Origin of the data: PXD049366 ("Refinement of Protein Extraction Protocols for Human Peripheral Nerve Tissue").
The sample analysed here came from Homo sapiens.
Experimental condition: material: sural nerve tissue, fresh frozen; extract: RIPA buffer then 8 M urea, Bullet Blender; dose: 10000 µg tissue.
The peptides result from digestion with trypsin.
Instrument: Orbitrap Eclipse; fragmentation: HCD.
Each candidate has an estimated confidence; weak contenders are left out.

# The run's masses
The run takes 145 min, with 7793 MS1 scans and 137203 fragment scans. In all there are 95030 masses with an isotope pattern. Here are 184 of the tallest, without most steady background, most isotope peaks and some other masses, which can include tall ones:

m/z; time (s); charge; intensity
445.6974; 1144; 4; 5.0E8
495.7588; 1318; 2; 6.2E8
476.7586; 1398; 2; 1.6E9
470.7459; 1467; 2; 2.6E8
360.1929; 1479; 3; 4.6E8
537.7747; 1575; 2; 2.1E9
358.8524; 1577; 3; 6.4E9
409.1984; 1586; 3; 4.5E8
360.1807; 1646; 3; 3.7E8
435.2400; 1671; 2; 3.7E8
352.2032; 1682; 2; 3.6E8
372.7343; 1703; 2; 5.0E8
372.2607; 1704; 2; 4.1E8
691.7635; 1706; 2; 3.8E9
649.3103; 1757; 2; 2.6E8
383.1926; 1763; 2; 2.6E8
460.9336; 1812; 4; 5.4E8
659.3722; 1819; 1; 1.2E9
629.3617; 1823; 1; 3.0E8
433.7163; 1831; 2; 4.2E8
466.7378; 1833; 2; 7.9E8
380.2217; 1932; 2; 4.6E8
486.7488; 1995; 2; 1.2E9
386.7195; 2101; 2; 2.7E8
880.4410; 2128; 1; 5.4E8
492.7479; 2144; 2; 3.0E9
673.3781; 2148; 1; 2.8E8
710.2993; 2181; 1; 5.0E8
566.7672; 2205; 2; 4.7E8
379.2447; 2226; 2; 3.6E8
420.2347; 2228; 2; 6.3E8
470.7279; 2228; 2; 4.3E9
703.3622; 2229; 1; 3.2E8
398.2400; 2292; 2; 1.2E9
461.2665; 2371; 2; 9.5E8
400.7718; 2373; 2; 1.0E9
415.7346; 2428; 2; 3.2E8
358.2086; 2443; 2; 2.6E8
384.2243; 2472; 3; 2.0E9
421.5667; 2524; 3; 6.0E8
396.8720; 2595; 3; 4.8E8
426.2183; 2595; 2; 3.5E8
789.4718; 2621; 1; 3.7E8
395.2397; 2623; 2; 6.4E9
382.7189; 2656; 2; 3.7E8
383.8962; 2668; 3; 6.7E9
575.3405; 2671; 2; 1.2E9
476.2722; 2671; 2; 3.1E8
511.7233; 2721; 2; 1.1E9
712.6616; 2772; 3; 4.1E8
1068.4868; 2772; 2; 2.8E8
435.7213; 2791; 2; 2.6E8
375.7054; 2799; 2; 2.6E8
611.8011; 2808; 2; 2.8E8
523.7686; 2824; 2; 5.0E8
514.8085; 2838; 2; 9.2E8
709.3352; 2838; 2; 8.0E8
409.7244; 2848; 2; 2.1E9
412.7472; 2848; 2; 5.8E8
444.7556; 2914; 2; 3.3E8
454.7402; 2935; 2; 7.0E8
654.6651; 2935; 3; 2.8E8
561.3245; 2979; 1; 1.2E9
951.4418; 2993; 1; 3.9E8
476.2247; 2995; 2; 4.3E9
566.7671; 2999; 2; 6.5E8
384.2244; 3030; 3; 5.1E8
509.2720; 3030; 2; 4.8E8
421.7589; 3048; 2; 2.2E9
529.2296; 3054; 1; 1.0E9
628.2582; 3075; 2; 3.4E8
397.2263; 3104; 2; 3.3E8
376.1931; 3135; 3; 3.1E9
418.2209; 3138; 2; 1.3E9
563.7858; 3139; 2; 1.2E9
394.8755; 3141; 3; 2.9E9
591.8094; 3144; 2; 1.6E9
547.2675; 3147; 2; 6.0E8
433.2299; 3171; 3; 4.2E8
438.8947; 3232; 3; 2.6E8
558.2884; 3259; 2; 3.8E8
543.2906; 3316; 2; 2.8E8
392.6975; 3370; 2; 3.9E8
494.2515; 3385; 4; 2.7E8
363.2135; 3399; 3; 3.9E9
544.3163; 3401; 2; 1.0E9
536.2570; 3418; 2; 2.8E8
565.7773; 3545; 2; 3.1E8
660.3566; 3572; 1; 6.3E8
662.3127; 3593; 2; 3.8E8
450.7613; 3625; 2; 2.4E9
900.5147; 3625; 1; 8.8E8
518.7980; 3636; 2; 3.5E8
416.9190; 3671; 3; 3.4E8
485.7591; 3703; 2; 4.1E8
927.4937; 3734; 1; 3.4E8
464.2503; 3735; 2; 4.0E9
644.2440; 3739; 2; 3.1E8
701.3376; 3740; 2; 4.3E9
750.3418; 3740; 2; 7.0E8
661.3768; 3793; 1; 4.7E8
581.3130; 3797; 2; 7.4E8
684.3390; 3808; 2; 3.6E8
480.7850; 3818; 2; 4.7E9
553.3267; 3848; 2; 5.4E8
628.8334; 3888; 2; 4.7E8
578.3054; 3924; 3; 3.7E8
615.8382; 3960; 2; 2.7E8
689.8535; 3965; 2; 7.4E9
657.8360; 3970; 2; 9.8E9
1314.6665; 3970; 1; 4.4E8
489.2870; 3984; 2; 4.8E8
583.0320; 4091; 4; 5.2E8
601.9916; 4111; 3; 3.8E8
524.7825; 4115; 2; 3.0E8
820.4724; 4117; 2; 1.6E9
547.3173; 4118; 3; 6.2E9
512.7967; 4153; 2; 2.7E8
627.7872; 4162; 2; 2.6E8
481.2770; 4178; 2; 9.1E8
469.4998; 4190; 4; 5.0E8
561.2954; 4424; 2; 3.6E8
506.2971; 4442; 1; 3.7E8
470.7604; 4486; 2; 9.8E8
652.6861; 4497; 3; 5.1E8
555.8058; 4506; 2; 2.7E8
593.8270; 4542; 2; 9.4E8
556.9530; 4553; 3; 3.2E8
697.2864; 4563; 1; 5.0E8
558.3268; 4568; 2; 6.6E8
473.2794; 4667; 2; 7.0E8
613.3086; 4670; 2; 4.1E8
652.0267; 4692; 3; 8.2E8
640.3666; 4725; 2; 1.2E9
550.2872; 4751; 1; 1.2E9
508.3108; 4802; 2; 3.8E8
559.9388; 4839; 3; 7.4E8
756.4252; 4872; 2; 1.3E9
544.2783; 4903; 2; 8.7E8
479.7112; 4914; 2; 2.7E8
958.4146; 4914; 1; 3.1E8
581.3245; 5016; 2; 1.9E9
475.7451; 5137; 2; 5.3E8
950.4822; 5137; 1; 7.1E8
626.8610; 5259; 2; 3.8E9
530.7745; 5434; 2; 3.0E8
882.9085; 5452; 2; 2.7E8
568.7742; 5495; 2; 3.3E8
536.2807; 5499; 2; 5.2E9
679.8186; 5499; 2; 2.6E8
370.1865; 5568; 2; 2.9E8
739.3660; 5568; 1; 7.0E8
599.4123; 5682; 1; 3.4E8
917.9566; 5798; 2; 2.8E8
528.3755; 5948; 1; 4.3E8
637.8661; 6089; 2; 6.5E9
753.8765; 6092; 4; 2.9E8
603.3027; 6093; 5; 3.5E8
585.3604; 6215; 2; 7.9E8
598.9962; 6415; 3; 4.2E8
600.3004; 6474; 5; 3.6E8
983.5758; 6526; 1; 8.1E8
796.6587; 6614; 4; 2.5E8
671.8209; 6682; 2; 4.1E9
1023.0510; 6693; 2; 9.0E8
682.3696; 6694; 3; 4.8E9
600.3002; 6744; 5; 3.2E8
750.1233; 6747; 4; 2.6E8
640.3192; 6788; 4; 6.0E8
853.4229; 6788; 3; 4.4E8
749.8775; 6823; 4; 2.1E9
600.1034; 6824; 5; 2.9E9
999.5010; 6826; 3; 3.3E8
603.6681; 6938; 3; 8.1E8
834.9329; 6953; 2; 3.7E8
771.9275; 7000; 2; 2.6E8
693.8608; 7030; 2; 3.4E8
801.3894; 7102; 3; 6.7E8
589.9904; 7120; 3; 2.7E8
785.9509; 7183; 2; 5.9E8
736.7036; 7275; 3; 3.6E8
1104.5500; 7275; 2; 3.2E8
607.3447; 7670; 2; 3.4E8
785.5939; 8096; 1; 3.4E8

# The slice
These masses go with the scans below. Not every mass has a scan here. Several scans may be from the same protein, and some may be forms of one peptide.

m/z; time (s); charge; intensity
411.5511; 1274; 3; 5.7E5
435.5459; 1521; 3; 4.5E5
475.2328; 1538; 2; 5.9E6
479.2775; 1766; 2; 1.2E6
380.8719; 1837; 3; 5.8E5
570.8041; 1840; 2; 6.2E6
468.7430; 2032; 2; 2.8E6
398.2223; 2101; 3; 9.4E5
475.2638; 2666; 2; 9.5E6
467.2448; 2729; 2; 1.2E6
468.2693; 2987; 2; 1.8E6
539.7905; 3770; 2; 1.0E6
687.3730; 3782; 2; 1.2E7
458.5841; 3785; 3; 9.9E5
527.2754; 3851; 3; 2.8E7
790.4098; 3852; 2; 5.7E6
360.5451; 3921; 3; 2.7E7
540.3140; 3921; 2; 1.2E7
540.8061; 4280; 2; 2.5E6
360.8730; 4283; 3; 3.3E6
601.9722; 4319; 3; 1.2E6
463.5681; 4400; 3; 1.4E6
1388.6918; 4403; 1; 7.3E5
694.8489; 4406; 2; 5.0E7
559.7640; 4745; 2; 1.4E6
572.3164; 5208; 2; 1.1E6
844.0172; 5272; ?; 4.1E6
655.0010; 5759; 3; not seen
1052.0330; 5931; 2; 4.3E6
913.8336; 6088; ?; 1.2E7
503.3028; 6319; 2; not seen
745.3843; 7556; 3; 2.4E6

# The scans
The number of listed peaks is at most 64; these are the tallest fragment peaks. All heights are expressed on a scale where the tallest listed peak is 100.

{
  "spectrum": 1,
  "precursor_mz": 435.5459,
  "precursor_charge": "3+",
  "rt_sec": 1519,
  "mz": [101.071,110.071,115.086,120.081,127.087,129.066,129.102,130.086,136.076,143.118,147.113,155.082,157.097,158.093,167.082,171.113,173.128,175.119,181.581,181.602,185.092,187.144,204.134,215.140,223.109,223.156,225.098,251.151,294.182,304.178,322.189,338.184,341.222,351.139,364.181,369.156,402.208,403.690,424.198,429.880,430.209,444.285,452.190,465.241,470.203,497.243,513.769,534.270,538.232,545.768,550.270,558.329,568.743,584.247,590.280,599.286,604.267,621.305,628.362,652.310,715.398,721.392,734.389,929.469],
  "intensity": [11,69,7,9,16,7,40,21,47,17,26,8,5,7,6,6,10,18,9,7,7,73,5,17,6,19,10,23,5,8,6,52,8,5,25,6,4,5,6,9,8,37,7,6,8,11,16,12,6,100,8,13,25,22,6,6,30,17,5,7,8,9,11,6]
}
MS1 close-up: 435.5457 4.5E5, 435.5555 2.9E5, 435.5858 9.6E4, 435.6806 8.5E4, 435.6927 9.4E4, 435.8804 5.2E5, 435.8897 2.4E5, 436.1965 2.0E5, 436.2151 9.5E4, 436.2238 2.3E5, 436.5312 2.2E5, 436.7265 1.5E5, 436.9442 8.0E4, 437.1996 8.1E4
Assignments:
110.071	imm H
136.076	imm Y
129.102	y(1)-H2O
444.285	y(4)
147.113	y(1)
584.247	b(6)
130.086	y(1)-NH3
558.329	y(5)
225.098	b(2)
721.392	y(6)
470.203	b(5)
452.190	b(5)-H2O
369.156	b(4)
Best hit: HSGSTNYNPSLK
Conf.: almost certain
From: Immunoglobulin heavy variable 4-34 (IGHV4-34, P06331) (or a close relative)

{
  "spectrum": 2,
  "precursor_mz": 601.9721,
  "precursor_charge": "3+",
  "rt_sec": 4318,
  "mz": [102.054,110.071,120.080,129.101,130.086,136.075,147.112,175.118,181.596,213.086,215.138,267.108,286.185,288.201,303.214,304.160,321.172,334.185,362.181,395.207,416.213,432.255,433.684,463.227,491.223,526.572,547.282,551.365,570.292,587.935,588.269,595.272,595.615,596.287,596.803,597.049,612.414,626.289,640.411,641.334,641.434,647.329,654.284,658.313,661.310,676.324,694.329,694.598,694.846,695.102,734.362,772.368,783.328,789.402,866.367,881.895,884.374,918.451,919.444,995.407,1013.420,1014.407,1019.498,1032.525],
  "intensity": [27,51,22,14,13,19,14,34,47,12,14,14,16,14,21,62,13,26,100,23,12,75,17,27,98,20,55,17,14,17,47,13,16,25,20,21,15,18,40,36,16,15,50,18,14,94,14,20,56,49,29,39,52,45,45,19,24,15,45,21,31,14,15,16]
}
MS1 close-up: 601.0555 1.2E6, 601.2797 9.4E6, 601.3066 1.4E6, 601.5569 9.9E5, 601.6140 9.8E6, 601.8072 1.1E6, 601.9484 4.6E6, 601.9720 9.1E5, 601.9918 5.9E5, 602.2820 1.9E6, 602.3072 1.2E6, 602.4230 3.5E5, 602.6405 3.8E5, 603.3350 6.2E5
Assignments:
919.444	y(8)
772.368	b(7)
641.334	b(6)
175.118	y(1)
734.362	y(6)
102.054	imm E
463.227	b(9)-NH3^2
596.287	parent-NH3^3
1032.525	y(9)
647.329	y(5)
570.292	b(5)
694.329	b(13)^2
288.201	y(2)
321.172	b(6)^2
Best hit: RGEVQAMLGQSTEELR
Conf.: almost certain
From: Apolipoprotein E (APOE, P02649)

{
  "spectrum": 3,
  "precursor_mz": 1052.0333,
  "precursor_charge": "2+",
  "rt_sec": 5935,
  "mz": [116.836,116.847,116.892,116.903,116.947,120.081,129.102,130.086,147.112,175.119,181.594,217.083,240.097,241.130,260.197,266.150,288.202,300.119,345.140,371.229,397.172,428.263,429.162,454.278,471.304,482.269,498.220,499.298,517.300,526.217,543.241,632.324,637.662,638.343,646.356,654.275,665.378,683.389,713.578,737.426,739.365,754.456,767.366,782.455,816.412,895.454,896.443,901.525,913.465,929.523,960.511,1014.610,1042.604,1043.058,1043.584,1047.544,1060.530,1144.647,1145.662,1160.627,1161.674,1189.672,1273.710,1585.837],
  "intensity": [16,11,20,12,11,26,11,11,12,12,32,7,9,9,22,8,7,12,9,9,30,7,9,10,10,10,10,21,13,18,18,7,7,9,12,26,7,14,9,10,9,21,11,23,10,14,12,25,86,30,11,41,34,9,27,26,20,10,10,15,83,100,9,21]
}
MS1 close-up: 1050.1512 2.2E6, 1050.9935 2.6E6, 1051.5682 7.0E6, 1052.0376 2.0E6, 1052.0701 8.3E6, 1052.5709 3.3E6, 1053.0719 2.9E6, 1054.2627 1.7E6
Assignments:
1047.544	y(9)
1160.627	y(10)
646.356	y(5)
175.119	y(1)
960.511	y(8)
345.140	b(3)
1273.710	y(11)
288.202	y(2)
217.083	b(2)
Best hit: SEQVQEELLSSQVTQELR
Conf.: highly likely
From: Apolipoprotein E (APOE, P02649)

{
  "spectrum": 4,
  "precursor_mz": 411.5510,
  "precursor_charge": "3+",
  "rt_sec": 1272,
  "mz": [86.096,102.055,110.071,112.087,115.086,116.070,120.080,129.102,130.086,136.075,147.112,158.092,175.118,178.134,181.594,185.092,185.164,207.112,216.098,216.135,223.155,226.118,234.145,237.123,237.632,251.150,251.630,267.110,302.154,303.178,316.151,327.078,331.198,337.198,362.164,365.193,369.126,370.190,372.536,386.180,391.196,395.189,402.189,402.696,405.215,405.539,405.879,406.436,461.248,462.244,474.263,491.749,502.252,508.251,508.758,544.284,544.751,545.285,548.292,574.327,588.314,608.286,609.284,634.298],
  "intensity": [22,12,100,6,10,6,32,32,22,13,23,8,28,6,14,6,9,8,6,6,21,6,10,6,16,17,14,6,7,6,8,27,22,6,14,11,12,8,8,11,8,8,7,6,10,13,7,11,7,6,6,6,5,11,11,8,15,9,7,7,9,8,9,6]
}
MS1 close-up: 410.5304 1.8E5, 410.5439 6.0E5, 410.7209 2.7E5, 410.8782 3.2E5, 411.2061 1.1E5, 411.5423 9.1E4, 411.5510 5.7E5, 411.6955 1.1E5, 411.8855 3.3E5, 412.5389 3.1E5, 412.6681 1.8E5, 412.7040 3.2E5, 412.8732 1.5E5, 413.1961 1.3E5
Assignments:
110.071	imm H
129.102	y(1)-H2O
147.112	y(1)
86.096	imm L/I
331.198	y(3)
130.086	y(1)-NH3
223.155	a(2)
251.150	b(2)
251.630	b(5)^2
102.055	imm E
386.180	b(8)-H2O^2
365.193	b(4)
234.145	y(2)
316.151	b(6)^2
395.189	b(8)^2
405.879	parent-NH3^3
548.292	y(11)^2
337.198	a(4)
216.135	y(2)-H2O
491.749	y(10)^2
502.252	b(5)
Best hit: HLGGHEGTIPSK
Conf.: almost certain
From: Acyl-coenzyme A thioesterase 1 (ACOT1, Q86TX2) (or a close relative)

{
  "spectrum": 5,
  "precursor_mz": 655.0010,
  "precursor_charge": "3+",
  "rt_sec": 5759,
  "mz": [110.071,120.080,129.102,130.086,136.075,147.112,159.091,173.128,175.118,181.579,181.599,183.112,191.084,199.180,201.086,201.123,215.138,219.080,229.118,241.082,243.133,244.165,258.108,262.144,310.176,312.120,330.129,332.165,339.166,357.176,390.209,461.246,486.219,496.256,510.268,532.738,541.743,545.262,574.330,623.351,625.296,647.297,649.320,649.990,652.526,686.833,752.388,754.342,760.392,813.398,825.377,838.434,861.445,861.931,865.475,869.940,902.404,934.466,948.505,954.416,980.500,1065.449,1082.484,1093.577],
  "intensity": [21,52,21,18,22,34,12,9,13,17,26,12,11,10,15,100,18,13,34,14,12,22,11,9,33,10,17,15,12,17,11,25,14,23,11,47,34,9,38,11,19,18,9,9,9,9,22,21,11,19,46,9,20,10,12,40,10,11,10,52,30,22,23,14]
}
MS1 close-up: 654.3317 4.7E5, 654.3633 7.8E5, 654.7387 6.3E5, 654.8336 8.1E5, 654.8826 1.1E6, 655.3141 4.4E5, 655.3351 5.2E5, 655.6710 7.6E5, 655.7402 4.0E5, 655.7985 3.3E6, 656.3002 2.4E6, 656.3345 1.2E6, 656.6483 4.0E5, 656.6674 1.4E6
Assignments:
120.080	imm F
574.330	y(5)
461.246	y(4)
110.071	imm H
175.118	y(1)
390.209	y(3)
902.404	b(8)
948.505	y(9)
649.320	parent-NH3^3
838.434	y(15)^2
Best hit: SSIHSFQDLSSSILAQSR
Conf.: highly likely
From: Perilipin-3 (PLIN3, O60664)

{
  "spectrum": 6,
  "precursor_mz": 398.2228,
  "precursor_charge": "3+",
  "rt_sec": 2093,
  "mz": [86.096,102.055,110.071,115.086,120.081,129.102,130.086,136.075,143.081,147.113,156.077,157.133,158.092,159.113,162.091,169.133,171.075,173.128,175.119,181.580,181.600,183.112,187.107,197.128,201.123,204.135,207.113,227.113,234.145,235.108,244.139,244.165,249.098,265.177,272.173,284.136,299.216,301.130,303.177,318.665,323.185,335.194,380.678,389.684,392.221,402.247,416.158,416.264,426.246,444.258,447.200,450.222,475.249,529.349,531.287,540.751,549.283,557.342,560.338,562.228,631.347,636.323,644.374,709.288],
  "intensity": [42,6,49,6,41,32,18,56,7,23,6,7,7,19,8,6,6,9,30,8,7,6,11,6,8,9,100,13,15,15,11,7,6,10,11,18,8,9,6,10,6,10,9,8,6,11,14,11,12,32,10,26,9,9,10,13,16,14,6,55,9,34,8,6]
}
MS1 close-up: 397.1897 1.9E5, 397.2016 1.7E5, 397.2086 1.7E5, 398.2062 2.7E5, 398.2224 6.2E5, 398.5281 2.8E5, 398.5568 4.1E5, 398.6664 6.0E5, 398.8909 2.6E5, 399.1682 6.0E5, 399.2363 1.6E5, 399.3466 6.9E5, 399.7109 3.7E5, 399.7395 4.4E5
Assignments:
86.096	imm L/I
636.323	y(6)
129.102	y(1)-H2O
444.258	b(4)
450.222	y(4)
147.113	y(1)
130.086	y(1)-NH3
234.145	y(2)
557.342	b(5)
227.113	b(2)-NH3
426.246	b(4)-H2O
416.264	a(4)
244.139	b(2)
318.665	y(6)^2
335.194	y(3)
529.349	a(5)
644.374	b(6)
392.221	parent-H2O^3
Best hit: SRVTISVDTSK
Conf.: almost certain
From: Immunoglobulin heavy variable 4-34 (IGHV4-34, P06331) (or a close relative)

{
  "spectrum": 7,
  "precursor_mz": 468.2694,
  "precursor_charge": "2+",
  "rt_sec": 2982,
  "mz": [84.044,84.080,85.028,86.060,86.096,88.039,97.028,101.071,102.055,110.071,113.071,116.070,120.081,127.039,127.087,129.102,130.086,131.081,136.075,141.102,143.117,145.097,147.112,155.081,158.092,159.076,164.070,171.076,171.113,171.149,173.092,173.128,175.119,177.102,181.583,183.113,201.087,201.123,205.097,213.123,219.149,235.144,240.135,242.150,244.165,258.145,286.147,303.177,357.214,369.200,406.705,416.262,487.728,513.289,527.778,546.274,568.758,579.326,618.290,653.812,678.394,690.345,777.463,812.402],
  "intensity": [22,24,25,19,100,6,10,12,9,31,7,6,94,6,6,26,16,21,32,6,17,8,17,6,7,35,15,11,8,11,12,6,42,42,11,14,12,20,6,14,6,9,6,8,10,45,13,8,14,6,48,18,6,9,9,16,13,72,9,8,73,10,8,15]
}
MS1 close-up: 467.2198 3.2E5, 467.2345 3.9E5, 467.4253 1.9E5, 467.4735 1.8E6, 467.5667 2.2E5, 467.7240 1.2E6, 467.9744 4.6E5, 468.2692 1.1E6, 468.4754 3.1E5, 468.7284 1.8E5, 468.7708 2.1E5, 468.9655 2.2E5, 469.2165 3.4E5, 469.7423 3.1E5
Assignments:
86.096	imm L/I
678.394	y(5)
579.326	y(4)
258.145	b(3)
175.119	y(1)
159.076	b(2)
136.075	imm Y
84.044	imm Q-NH3
131.081	a(2)
416.262	y(3)
357.214	b(4)
101.071	imm Q
242.150	int(LQ)
303.177	y(2)
777.463	y(6)
158.092	y(1)-NH3
240.135	b(3)-H2O
Best hit: TGVVYLQR
Conf.: almost certain
From: Fibulin-2 (FBLN2, P98095)

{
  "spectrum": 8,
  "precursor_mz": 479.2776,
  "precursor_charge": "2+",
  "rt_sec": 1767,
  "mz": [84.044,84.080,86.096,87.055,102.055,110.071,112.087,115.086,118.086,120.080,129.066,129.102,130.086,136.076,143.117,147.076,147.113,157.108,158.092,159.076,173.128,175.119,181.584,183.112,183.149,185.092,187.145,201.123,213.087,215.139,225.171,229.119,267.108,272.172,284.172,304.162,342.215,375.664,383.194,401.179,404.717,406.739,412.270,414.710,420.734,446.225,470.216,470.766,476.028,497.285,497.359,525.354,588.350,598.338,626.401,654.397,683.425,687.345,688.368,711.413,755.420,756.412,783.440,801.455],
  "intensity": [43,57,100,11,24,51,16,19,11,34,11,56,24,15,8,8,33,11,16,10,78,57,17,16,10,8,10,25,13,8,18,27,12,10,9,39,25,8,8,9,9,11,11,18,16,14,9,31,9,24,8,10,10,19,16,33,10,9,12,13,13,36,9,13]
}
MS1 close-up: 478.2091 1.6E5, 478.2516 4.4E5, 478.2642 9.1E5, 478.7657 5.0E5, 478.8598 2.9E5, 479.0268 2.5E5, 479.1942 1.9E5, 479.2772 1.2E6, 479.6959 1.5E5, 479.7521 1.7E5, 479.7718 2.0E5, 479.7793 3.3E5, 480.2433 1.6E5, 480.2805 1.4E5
Assignments:
86.096	imm L/I
175.119	y(1)
84.044	imm E-H2O
304.162	y(2)
654.397	b(6)
470.766	parent-NH3^2
102.055	imm E
626.401	a(6)
112.087	imm R-NH3
158.092	y(1)-NH3
801.455	y(7)
688.368	y(6)
157.108	y(1)-H2O
412.270	b(4)
525.354	b(5)
783.440	b(7)
497.359	a(5)
Best hit: RLAALEER
Conf.: almost certain
From: Olfactomedin-like protein 3 (OLFML3, Q9NRN5)

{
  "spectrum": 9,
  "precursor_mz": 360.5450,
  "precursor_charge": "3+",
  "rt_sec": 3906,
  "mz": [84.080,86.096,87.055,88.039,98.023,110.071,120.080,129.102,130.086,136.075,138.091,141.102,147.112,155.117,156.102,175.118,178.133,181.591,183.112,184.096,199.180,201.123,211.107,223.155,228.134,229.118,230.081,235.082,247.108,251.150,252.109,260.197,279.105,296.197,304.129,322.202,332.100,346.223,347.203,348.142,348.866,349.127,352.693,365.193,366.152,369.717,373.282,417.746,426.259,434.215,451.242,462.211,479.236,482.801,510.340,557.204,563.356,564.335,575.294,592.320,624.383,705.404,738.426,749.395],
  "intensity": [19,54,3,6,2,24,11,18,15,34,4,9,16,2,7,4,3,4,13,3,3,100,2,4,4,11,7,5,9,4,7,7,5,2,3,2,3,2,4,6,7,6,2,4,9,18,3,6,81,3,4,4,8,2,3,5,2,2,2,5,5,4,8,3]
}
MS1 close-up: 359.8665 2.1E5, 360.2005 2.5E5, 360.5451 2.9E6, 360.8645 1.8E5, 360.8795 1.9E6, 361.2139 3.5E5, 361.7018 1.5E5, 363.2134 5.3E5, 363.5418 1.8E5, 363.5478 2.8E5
Assignments:
201.123	a(2)
426.259	y(7)^2
86.096	imm L/I
110.071	imm H
84.080	imm K-NH3
369.717	y(6)^2
129.102	y(1)-H2O
147.112	y(1)
130.086	y(1)-NH3
229.118	b(2)
366.152	int(NNH)
479.236	int(LNNH)
738.426	y(6)
252.109	int(NH)
260.197	y(2)
417.746	y(7)-NH3^2
88.039	a(1)
624.383	y(5)
223.155	int(HI-CO)
251.150	int(HI)
365.193	int(NHI)
228.134	int(LN)
87.055	imm N
373.282	y(3)
510.340	y(4)
211.107	b(2)-H2O
322.202	y(8)^3
482.801	y(8)^2
Best hit: DLLNNHILK
Conf.: almost certain
From: Transforming growth factor-beta-induced protein ig-h3 (TGFBI, Q15582)

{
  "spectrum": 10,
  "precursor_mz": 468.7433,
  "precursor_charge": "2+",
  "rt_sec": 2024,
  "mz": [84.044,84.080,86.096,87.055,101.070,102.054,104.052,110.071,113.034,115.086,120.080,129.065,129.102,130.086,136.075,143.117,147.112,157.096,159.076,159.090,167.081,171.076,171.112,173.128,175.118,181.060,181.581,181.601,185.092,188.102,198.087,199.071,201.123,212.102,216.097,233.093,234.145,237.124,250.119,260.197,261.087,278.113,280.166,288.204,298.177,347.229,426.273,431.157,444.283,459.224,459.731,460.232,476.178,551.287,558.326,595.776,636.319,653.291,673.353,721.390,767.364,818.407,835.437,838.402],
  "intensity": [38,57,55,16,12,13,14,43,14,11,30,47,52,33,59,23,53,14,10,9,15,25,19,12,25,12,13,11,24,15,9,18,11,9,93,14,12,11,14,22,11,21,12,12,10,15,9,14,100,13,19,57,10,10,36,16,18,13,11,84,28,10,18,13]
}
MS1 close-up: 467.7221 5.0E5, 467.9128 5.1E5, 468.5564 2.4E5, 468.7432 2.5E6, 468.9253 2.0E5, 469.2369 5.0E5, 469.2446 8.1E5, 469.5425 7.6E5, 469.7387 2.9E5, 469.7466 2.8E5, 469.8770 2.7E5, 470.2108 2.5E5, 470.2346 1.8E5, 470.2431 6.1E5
Compared with scan 1, the neutral mass is about 368.14 Da lighter. Shared peaks include that scan's y(1), y(4), y(5) and y(6). Moved by the same mass: scan 1's b(6) to 216.097 (b(2) here).
Assignments:
444.283	y(4)
216.097	b(2)
721.390	y(6)
136.075	imm Y
84.080	imm K-NH3
460.232	parent-NH3^2
86.096	imm L/I
147.112	y(1)
129.102	y(1)-H2O
558.326	y(5)
130.086	y(1)-NH3
185.092	int(PS)
260.197	y(2)
278.113	int(NY)
459.731	parent-H2O^2
199.071	b(2)-NH3
835.437	y(7)
87.055	imm N
188.102	a(2)
347.229	y(3)
167.081	int(PS-H2O)
157.096	int(PS-CO)
250.119	int(NY-CO)
173.128	int(SL-CO)
280.166	int(PSL-H2O)
201.123	int(SL)
476.178	b(4)-NH3
818.407	y(7)-NH3
298.177	int(PSL)
212.102	int(NP)
426.273	y(4)-H2O
198.087	b(2)-H2O
Best hit: TNYNPSLK
Conf.: almost certain
From: Immunoglobulin heavy variable 4-34 (IGHV4-34, P06331) (or a close relative)

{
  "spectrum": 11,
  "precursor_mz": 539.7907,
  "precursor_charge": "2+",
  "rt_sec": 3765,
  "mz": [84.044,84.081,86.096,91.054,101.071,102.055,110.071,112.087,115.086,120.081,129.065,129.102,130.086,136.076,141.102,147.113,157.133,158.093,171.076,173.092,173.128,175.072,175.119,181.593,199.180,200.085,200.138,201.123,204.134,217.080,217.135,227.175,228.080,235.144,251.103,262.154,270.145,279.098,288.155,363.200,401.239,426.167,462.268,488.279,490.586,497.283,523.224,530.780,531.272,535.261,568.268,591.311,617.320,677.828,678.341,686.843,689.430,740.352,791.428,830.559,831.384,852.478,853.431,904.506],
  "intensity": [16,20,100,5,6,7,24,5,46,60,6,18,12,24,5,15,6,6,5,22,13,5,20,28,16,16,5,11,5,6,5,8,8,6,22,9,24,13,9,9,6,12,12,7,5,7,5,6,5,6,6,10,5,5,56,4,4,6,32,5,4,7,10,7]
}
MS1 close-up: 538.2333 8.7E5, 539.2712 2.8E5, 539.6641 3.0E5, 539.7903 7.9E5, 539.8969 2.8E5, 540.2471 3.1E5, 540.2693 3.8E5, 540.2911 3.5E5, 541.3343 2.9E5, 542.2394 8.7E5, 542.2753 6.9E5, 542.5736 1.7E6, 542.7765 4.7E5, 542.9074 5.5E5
Assignments:
86.096	imm L/I
678.341	y(6)
791.428	y(7)
270.145	b(3)-H2O
175.119	y(1)
84.044	imm E-H2O
462.268	y(4)
591.311	y(5)
288.155	b(3)
363.200	y(3)
102.055	imm E
488.279	b(5)
904.506	y(8)
530.780	parent-H2O^2
401.239	b(4)
158.093	y(1)-NH3
112.087	imm R-NH3
617.320	b(6)
531.272	parent-NH3^2
175.072	b(2)
Best hit: SSILSEVSTR
Conf.: almost certain
From: Cytoplasmic dynein 1 light intermediate chain 2 (DYNC1LI2, O43237)

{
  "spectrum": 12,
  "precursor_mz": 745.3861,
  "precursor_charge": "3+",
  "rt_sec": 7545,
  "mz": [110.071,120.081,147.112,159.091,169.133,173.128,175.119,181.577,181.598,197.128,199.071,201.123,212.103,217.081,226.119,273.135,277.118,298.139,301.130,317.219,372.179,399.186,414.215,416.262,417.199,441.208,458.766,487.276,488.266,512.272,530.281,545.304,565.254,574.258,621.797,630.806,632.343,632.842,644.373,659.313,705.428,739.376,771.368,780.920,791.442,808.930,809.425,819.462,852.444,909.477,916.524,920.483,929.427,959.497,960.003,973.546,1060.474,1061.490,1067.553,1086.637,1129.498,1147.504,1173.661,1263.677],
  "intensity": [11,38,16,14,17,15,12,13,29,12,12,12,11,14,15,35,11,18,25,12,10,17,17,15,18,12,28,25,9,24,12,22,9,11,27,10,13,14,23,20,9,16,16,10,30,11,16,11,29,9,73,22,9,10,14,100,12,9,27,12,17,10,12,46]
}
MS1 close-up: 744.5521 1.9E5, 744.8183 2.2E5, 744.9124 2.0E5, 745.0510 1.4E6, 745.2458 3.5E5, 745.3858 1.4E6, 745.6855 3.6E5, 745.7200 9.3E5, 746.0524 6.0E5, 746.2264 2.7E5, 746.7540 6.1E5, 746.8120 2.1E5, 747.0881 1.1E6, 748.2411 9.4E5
Assignments:
1263.677	y(10)
120.081	imm F
791.442	y(6)
852.444	y(15)^2
1067.553	b(11)
512.272	b(5)-H2O
644.373	y(5)
920.483	y(7)
545.304	y(4)
298.139	b(3)-H2O
417.199	b(4)
399.186	b(4)-H2O
739.376	parent-NH3^3
809.425	y(14)^2 M+1
416.262	y(3)
960.003	y(17)^2 M+1
632.842	y(10)^2 M+1
217.081	b(2)
632.343	y(10)^2
530.281	b(5)
175.119	y(1)
199.071	b(2)-H2O
808.930	y(14)^2
959.497	y(17)^2
Best hit: DTVTISGPQAPVFEFVEQLR selected as M+1
Conf.: more likely than not
Competing matches: DTVTISGPQ[+0.9840]APVFEFVEQLR (less likely)
From: Fatty acid synthase (FASN, P49327)

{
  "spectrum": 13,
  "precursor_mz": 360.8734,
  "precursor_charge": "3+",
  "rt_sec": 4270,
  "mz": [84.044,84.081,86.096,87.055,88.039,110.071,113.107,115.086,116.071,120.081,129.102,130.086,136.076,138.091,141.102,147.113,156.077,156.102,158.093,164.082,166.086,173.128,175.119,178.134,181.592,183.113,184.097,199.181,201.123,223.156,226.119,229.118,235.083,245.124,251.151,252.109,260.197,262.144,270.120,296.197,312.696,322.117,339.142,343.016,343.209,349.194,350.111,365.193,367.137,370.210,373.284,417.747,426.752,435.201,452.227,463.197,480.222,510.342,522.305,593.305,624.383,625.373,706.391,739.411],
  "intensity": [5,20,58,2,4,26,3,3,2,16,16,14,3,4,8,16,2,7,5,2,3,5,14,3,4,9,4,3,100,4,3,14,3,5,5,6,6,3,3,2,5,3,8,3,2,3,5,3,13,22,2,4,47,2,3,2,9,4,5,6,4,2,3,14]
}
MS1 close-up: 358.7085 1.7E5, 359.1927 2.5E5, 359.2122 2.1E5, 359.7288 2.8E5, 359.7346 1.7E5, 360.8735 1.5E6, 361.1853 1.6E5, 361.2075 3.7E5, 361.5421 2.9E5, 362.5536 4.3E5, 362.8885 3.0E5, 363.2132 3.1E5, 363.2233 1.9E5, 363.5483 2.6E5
Compared with scan 9, this peptide measures about 0.99 Da heavier. Shared peaks include scan 9's b(2), y(1), y(2), y(3), y(4) and y(5). Moved by the same mass, divided by the ion's charge: scan 9's y(6) to 739.411, y(6)^2 to 370.210, y(7)^2 to 426.752.
Assignments:
201.123	a(2)
86.096	imm L/I
426.752	y(7)^2
110.071	imm H
370.210	y(6)^2
84.081	imm K-NH3
129.102	y(1)-H2O
147.113	y(1)
130.086	y(1)-NH3
229.118	b(2)
739.411	y(6)
367.137	int(N[+0.9840]NH)
480.222	int(LN[+0.9840]NH)
252.109	int(NH)
260.197	y(2)
312.696	y(5)^2
251.151	int(HI)
88.039	a(1)
223.156	int(HI-CO)
624.383	y(5)
510.342	y(4)
365.193	int(NHI)
373.284	y(3)
87.055	imm N
Best hit: DLLN[+0.9840]NHILK
Conf.: highly likely
Competing matches: DLLNN[+0.9840]HILK (less likely)
From: Transforming growth factor-beta-induced protein ig-h3 (TGFBI, Q15582)

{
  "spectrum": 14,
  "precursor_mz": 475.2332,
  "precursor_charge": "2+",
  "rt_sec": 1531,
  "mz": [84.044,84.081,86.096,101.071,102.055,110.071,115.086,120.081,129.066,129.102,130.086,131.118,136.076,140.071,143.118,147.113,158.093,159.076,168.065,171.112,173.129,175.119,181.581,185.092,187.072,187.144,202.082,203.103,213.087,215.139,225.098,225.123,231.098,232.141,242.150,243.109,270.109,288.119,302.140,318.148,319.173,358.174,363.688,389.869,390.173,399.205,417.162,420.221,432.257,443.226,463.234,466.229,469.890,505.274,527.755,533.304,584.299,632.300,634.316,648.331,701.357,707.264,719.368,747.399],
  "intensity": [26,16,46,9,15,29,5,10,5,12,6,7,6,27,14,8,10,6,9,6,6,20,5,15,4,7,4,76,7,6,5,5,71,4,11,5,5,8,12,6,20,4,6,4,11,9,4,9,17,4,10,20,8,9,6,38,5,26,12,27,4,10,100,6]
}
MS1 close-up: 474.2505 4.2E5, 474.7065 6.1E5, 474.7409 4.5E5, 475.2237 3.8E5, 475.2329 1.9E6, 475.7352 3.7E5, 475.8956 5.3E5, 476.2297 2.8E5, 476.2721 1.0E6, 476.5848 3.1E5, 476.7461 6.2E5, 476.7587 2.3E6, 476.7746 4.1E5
Assignments:
719.368	y(7)
203.103	a(2)
231.098	b(2)
86.096	imm L/I
533.304	y(5)
648.331	y(6)
84.044	imm E-H2O
466.229	parent-H2O^2
175.119	y(1)
319.173	y(3)
432.257	y(4)
102.055	imm E
158.093	y(1)-NH3
288.119	int(ADT)
213.087	b(2)-H2O
187.144	int(TI-CO)
159.076	int(AD-CO)
215.139	int(TI)
270.109	int(ADT-H2O)
232.141	y(2)
417.162	b(4)
701.357	y(7)-H2O
187.072	int(AD)
Best hit: TEADTISGR
Conf.: almost certain
From: Olfactomedin-like protein 3 (OLFML3, Q9NRN5)

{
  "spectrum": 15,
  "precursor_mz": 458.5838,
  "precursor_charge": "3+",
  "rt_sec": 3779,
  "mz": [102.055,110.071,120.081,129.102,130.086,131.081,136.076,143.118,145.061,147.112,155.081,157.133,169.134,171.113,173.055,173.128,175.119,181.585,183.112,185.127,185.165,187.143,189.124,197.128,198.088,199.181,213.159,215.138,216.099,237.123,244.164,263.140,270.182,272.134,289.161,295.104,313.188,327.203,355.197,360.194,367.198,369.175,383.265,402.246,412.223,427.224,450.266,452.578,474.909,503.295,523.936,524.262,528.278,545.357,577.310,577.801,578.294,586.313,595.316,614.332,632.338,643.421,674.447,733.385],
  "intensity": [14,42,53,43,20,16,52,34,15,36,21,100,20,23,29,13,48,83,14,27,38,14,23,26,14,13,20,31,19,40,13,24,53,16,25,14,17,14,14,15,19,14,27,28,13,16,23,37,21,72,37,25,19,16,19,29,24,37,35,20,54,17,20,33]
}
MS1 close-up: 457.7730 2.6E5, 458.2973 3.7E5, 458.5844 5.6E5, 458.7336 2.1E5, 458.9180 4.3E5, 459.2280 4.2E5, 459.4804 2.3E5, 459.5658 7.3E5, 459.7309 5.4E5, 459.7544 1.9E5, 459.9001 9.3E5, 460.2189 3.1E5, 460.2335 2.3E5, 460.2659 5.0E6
Assignments:
157.133	a(2)
503.295	y(4)
632.338	y(5)
175.119	y(1)
586.313	y(11)-H2O^2
452.578	parent-H2O^3
595.316	y(11)^2
733.385	y(6)
402.246	y(3)
185.127	b(2)
289.161	y(2)
614.332	y(5)-H2O
367.198	y(6)^2
528.278	b(6)
216.099	int(SAG)
313.188	b(3)
272.134	y(2)-NH3
102.055	imm E
198.088	int(SAG-H2O)
Best hit: AIQSAGLTETLNR
Conf.: almost certain
From: Transforming growth factor-beta-induced protein ig-h3 (TGFBI, Q15582)

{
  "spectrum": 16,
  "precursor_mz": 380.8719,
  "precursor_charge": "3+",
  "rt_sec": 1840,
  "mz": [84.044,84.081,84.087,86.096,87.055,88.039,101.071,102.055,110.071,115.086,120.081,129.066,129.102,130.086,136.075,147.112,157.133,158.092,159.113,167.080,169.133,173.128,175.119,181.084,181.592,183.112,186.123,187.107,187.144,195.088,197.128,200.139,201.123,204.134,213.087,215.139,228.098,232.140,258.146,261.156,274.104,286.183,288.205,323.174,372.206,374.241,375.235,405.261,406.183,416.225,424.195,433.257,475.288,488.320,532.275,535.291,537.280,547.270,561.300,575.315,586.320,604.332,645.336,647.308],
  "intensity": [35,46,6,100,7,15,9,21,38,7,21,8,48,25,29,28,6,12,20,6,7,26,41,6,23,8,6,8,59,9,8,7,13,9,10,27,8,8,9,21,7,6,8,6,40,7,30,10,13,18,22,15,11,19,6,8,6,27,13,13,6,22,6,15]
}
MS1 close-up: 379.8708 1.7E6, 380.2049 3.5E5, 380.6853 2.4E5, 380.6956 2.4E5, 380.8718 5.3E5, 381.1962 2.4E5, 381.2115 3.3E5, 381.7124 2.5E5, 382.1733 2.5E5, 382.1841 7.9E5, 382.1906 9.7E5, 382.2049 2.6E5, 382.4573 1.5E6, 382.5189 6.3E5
Assignments:
86.096	imm L/I
129.102	y(1)-H2O
84.081	imm K-NH3
110.071	imm H
84.044	imm E-H2O
147.112	y(1)
130.086	y(1)-NH3
424.195	b(4)
604.332	y(6)
102.055	imm E
261.156	y(3)
406.183	b(4)-H2O
475.288	y(5)
101.071	imm Q
204.134	y(2)
195.088	b(2)
187.107	y(2)-NH3
374.241	y(4)
586.320	y(6)-H2O
537.280	b(5)
186.123	y(2)-H2O
Best hit: HGQTLETLGGK
Conf.: almost certain
From: Transforming growth factor-beta-induced protein ig-h3 (TGFBI, Q15582)

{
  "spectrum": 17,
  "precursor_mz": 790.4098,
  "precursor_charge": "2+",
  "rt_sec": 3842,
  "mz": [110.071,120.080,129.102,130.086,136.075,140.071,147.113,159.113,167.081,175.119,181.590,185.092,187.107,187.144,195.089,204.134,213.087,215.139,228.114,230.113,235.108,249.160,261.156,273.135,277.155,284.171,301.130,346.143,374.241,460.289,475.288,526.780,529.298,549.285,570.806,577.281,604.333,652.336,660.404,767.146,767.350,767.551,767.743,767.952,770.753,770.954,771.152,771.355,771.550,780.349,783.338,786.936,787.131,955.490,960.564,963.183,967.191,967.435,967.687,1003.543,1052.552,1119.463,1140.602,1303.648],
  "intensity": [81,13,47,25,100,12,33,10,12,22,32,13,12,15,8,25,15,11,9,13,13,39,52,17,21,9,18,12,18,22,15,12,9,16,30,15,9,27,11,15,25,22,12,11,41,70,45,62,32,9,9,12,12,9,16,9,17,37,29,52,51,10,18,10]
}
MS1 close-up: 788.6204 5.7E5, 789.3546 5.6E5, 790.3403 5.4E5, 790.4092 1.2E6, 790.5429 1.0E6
Against scan 16, the neutral mass is about 439.21 Da heavier. Shared peaks include that scan's y(1), y(2), y(3), y(4), y(5) and y(6).
Assignments:
136.075	imm Y
110.071	imm H
1003.543	y(10)
261.156	y(3)
129.102	y(1)-H2O
249.160	a(2)
147.113	y(1)
570.806	y(11)^2
652.336	y(12)^2
204.134	y(2)
130.086	y(1)-NH3
277.155	b(2)
374.241	y(4)
1140.602	y(11)
549.285	a(4)
475.288	y(5)
577.281	b(4)
187.107	y(2)-NH3
604.333	y(6)
Best hit: YLYHGQTLETLGGK
Conf.: almost certain
From: Transforming growth factor-beta-induced protein ig-h3 (TGFBI, Q15582)

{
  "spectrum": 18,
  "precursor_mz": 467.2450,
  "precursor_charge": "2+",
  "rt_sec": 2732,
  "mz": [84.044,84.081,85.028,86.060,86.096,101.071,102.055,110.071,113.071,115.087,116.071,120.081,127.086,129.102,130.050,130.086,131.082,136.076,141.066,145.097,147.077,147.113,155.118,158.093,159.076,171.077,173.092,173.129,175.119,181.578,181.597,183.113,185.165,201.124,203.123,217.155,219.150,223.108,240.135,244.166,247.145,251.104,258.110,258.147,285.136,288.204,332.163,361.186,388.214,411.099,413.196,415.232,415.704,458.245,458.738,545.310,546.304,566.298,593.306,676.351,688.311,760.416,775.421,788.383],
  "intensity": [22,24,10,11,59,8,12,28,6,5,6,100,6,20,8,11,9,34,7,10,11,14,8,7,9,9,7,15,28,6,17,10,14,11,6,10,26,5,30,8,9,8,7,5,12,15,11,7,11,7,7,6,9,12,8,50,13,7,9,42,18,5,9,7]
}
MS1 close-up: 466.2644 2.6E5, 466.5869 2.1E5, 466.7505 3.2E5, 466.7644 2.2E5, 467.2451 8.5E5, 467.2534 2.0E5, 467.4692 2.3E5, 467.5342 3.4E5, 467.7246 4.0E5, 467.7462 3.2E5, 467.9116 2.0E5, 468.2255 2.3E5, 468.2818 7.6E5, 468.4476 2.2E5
Assignments:
86.096	imm L/I
545.310	y(5)
676.351	y(6)
240.135	b(3)-H2O
175.119	y(1)
84.044	imm E-H2O
288.204	y(2)
458.245	parent-H2O^2
102.055	imm E
388.214	y(7)^2
775.421	y(7)
131.082	a(2)
159.076	b(2)
458.738	parent-NH3^2
141.066	b(2)-H2O
158.093	y(1)-NH3
258.110	int(GAE)
258.147	b(3)
Best hit: GTVMGAEIR
Conf.: almost certain
From: Myosin light polypeptide 6 (MYL6, P60660) (or a close relative)

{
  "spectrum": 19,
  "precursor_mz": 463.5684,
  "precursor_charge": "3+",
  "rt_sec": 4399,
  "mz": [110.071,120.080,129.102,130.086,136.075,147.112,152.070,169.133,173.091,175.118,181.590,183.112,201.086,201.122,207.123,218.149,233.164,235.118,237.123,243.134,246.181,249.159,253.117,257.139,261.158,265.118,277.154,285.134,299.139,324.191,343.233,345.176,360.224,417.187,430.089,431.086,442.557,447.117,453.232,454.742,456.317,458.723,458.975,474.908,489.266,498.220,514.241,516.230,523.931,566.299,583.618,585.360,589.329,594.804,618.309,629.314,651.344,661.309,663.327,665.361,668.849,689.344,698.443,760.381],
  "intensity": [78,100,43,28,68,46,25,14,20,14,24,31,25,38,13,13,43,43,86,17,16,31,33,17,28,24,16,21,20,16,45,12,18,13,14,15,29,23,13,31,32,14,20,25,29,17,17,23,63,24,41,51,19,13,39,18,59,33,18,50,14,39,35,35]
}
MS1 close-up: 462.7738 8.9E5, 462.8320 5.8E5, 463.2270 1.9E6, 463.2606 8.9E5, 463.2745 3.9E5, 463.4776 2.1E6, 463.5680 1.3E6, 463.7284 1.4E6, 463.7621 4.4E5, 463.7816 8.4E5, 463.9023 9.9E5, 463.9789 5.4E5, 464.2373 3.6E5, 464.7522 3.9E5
Assignments:
147.112	y(1)
129.102	y(1)-H2O
689.344	y(7)
618.309	y(6)
201.122	y(2)-NH3
760.381	y(8)
489.266	y(5)
130.086	y(1)-NH3
201.086	b(2)
516.230	b(5)
173.091	a(2)
360.224	y(4)
629.314	b(6)
498.220	b(5)-H2O
218.149	y(2)
594.804	y(12)^2
345.176	y(7)^2
Best hit: AEDSLLAAEEAAAK
Conf.: almost certain
From: Isoform 6 of Tropomyosin alpha-1 chain (TPM1, P09493-6)

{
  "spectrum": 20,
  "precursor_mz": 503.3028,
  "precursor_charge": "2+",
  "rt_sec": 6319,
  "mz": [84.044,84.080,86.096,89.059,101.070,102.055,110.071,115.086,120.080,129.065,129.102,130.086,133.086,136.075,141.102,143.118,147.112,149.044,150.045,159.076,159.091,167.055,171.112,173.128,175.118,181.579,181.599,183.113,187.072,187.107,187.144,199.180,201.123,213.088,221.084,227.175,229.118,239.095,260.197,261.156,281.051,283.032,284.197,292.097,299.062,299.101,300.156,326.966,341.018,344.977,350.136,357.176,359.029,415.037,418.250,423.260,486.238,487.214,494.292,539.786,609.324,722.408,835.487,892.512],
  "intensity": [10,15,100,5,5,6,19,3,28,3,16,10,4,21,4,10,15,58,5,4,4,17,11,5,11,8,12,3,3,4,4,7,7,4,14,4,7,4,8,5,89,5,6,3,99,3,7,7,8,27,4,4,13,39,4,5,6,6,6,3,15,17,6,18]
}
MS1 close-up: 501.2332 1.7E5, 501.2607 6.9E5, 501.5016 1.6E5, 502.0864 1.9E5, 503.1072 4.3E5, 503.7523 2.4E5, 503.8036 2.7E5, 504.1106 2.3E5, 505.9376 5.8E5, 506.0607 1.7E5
Assignments:
86.096	imm L/I
136.075	imm Y
892.512	y(8)
722.408	y(6)
129.102	y(1)-H2O
609.324	y(5)
84.080	imm K-NH3
147.112	y(1)
171.112	b(2)
130.086	y(1)-NH3
143.118	a(2)
260.197	y(2)
300.156	int(LDA)
284.197	b(3)
835.487	y(7)
494.292	y(4)
423.260	y(3)
350.136	int(DAY)
418.250	y(7)^2
Best hit: LGLLDAYLK
Conf.: almost certain
From: Elongation factor 1-gamma (EEF1G, P26641)

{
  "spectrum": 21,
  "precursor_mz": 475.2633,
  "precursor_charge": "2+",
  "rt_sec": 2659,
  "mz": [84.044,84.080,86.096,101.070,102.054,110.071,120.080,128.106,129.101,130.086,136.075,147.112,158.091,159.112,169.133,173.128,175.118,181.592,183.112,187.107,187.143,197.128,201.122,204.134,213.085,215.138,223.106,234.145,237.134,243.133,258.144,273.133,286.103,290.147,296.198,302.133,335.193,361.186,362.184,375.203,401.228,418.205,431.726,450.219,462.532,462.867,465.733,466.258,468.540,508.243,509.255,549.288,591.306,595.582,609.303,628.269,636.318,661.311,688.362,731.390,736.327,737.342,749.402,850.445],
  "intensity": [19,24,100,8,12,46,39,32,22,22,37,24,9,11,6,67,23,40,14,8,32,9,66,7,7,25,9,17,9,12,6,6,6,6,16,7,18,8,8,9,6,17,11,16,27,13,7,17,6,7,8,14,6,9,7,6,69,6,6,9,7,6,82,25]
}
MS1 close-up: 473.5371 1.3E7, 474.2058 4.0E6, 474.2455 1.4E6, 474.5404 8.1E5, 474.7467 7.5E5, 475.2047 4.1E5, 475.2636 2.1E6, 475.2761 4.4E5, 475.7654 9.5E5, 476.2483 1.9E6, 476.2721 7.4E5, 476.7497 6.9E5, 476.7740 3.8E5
Against scan 6, the neutral mass is about 243.13 Da lighter. Shared peaks include that scan's y(1), y(2), y(3), y(4) and y(6). Shifted by that mass: that scan's b(4) to 201.122 (b(2) here).
Assignments:
86.096	imm L/I
749.402	y(7)
636.318	y(6)
173.128	a(2)
201.122	b(2)
187.143	int(TI-CO)
215.138	int(TI)
850.445	y(8)
84.080	imm K-NH3
147.112	y(1)
129.101	y(1)-H2O
130.086	y(1)-NH3
335.193	y(3)
466.258	parent-H2O^2
234.145	y(2)
450.219	y(4)
296.198	b(3)-H2O
183.112	b(2)-H2O
549.288	y(5)
159.112	int(SV-CO)
731.390	y(7)-H2O
197.128	int(TI-H2O)
375.203	y(7)^2
187.107	int(SV)
302.133	int(SVD)
Best hit: VTISVDTSK
Conf.: almost certain
From: Immunoglobulin heavy variable 4-34 (IGHV4-34, P06331) (or a close relative)

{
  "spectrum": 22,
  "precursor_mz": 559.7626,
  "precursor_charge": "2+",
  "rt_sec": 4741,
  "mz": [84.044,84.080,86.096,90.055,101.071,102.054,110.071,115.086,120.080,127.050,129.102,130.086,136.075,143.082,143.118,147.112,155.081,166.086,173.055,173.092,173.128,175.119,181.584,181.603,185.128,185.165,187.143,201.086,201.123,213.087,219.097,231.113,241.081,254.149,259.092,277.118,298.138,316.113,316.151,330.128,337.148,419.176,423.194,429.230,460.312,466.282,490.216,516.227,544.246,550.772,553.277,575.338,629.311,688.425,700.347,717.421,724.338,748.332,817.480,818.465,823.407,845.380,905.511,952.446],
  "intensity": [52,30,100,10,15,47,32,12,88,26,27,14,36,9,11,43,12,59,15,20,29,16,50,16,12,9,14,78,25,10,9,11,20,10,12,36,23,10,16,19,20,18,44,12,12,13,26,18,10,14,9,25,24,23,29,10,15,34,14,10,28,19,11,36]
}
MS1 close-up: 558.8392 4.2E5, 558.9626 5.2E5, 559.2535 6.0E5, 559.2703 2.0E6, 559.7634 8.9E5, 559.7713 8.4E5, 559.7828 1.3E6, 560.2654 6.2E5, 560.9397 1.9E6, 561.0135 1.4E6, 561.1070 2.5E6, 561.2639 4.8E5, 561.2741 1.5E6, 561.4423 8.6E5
Against scan 19, this peptide measures about 270.17 Da lighter. Shared peaks include that scan's b(2), b(5) and b(6). Shifted by that mass: that scan's y(4) to 90.055 (y(1) here), y(5) to 219.097 (y(2) here), y(7) to 419.176 (y(4) here), y(8) to 490.216 (y(5) here).
Assignments:
86.096	imm L/I
201.086	b(2)
84.044	imm E-H2O
102.054	imm E
700.347	b(7)
490.216	y(5)
629.311	b(6)
298.138	int(DSL-H2O)
173.092	a(2)
330.128	y(3)-H2O
419.176	y(4)
516.227	b(5)
316.151	int(DSL)
429.230	int(DSLL)
316.113	b(3)
90.055	y(1)
219.097	y(2)
Best hit: AEDSLLAAEEA
Conf.: almost certain
From: Isoform 6 of Tropomyosin alpha-1 chain (TPM1, P09493-6)

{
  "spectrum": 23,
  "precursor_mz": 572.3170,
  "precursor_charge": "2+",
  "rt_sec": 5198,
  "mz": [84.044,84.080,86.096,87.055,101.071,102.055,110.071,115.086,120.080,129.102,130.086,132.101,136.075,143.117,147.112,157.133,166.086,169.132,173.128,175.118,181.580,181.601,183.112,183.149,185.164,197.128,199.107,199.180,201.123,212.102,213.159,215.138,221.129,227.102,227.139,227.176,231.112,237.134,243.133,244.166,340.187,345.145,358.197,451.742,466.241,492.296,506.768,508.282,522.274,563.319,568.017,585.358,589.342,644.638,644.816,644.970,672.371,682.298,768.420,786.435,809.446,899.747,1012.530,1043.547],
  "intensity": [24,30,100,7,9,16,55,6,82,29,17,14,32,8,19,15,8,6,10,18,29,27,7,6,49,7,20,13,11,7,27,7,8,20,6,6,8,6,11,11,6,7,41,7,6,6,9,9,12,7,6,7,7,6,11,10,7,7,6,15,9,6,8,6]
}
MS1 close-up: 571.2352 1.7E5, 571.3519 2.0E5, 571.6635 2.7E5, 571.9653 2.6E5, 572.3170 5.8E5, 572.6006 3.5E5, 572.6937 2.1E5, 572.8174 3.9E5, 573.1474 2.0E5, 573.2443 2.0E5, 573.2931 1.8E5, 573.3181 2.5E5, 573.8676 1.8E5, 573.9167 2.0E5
Assignments:
86.096	imm L/I
185.164	a(2)
358.197	y(3)
213.159	b(2)
84.044	imm E-H2O
102.055	imm E
786.435	b(8)
132.101	y(1)
243.133	y(2)-H2O
1012.530	b(10)
585.358	b(6)
87.055	imm N
340.187	y(3)-H2O
768.420	b(8)-H2O
Best hit: IVASTLSNPEL
Conf.: more likely than not
From: Aspartate aminotransferase, cytoplasmic (GOT1, P17174), if the peptide is right

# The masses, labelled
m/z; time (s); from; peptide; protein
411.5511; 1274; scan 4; HLGGHEGTIPSK; ACOT1 (or a close relative)
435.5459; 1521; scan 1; HSGSTNYNPSLK; IGHV4-34 (or a close relative)
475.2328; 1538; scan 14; TEADTISGR; OLFML3
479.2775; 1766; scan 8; RLAALEER; OLFML3
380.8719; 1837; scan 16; HGQTLETLGGK; TGFBI
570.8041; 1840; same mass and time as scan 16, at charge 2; HGQTLETLGGK; TGFBI
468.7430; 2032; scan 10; TNYNPSLK; IGHV4-34 (or a close relative)
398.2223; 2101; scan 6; SRVTISVDTSK; IGHV4-34 (or a close relative)
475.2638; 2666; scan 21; VTISVDTSK; IGHV4-34 (or a close relative)
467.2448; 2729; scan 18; GTVMGAEIR; MYL6 (or a close relative)
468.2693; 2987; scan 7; TGVVYLQR; FBLN2
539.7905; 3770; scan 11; SSILSEVSTR; DYNC1LI2
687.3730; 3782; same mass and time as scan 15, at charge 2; AIQSAGLTETLNR; TGFBI
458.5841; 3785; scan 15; AIQSAGLTETLNR; TGFBI
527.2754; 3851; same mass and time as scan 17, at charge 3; YLYHGQTLETLGGK; TGFBI
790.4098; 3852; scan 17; YLYHGQTLETLGGK; TGFBI
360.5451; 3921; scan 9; DLLNNHILK; TGFBI
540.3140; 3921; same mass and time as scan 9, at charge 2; DLLNNHILK; TGFBI
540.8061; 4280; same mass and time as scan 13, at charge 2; DLLN[+0.9840]NHILK (site uncertain); TGFBI
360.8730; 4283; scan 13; DLLN[+0.9840]NHILK (site uncertain); TGFBI
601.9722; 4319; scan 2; RGEVQAMLGQSTEELR; APOE
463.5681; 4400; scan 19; AEDSLLAAEEAAAK; TPM1
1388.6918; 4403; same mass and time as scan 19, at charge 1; AEDSLLAAEEAAAK; TPM1
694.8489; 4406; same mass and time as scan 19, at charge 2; AEDSLLAAEEAAAK; TPM1
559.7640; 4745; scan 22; AEDSLLAAEEA; TPM1
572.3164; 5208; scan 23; IVASTLSNPEL (uncertain); GOT1, if the peptide is right
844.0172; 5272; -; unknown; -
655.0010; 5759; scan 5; SSIHSFQDLSSSILAQSR; PLIN3
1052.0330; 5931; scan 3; SEQVQEELLSSQVTQELR; APOE
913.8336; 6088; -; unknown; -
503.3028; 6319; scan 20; LGLLDAYLK; EEF1G
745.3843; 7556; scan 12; DTVTISGPQAPVFEFVEQLR selected as M+1 (uncertain); FASN

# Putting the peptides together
- Scans 1, 6, 10 and 21: 4 peptides of Immunoglobulin heavy variable 4-34 (IGHV4-34, P06331). These scans cover residues 79-101 of its 123 residues. Each could also come from a close relative.
- Scans 2 and 3: 2 peptides of Apolipoprotein E (APOE, P02649). These scans cover residues 62-79 and 137-152 of its 317 residues.
- Scans 8 and 14: 2 peptides of Olfactomedin-like protein 3 (OLFML3, Q9NRN5). These scans cover residues 33-40 and 78-86 of its 406 residues.
- Scans 9, 13, 15, 16 and 17: 4 peptides of Transforming growth factor-beta-induced protein ig-h3 (TGFBI, Q15582). These scans cover residues 305-313, 448-461 and 521-533 of its 683 residues.
- Scans 19 and 22: 2 peptides of Isoform 6 of Tropomyosin alpha-1 chain (TPM1, P09493-6). These scans cover residues 67-80 of its 284 residues.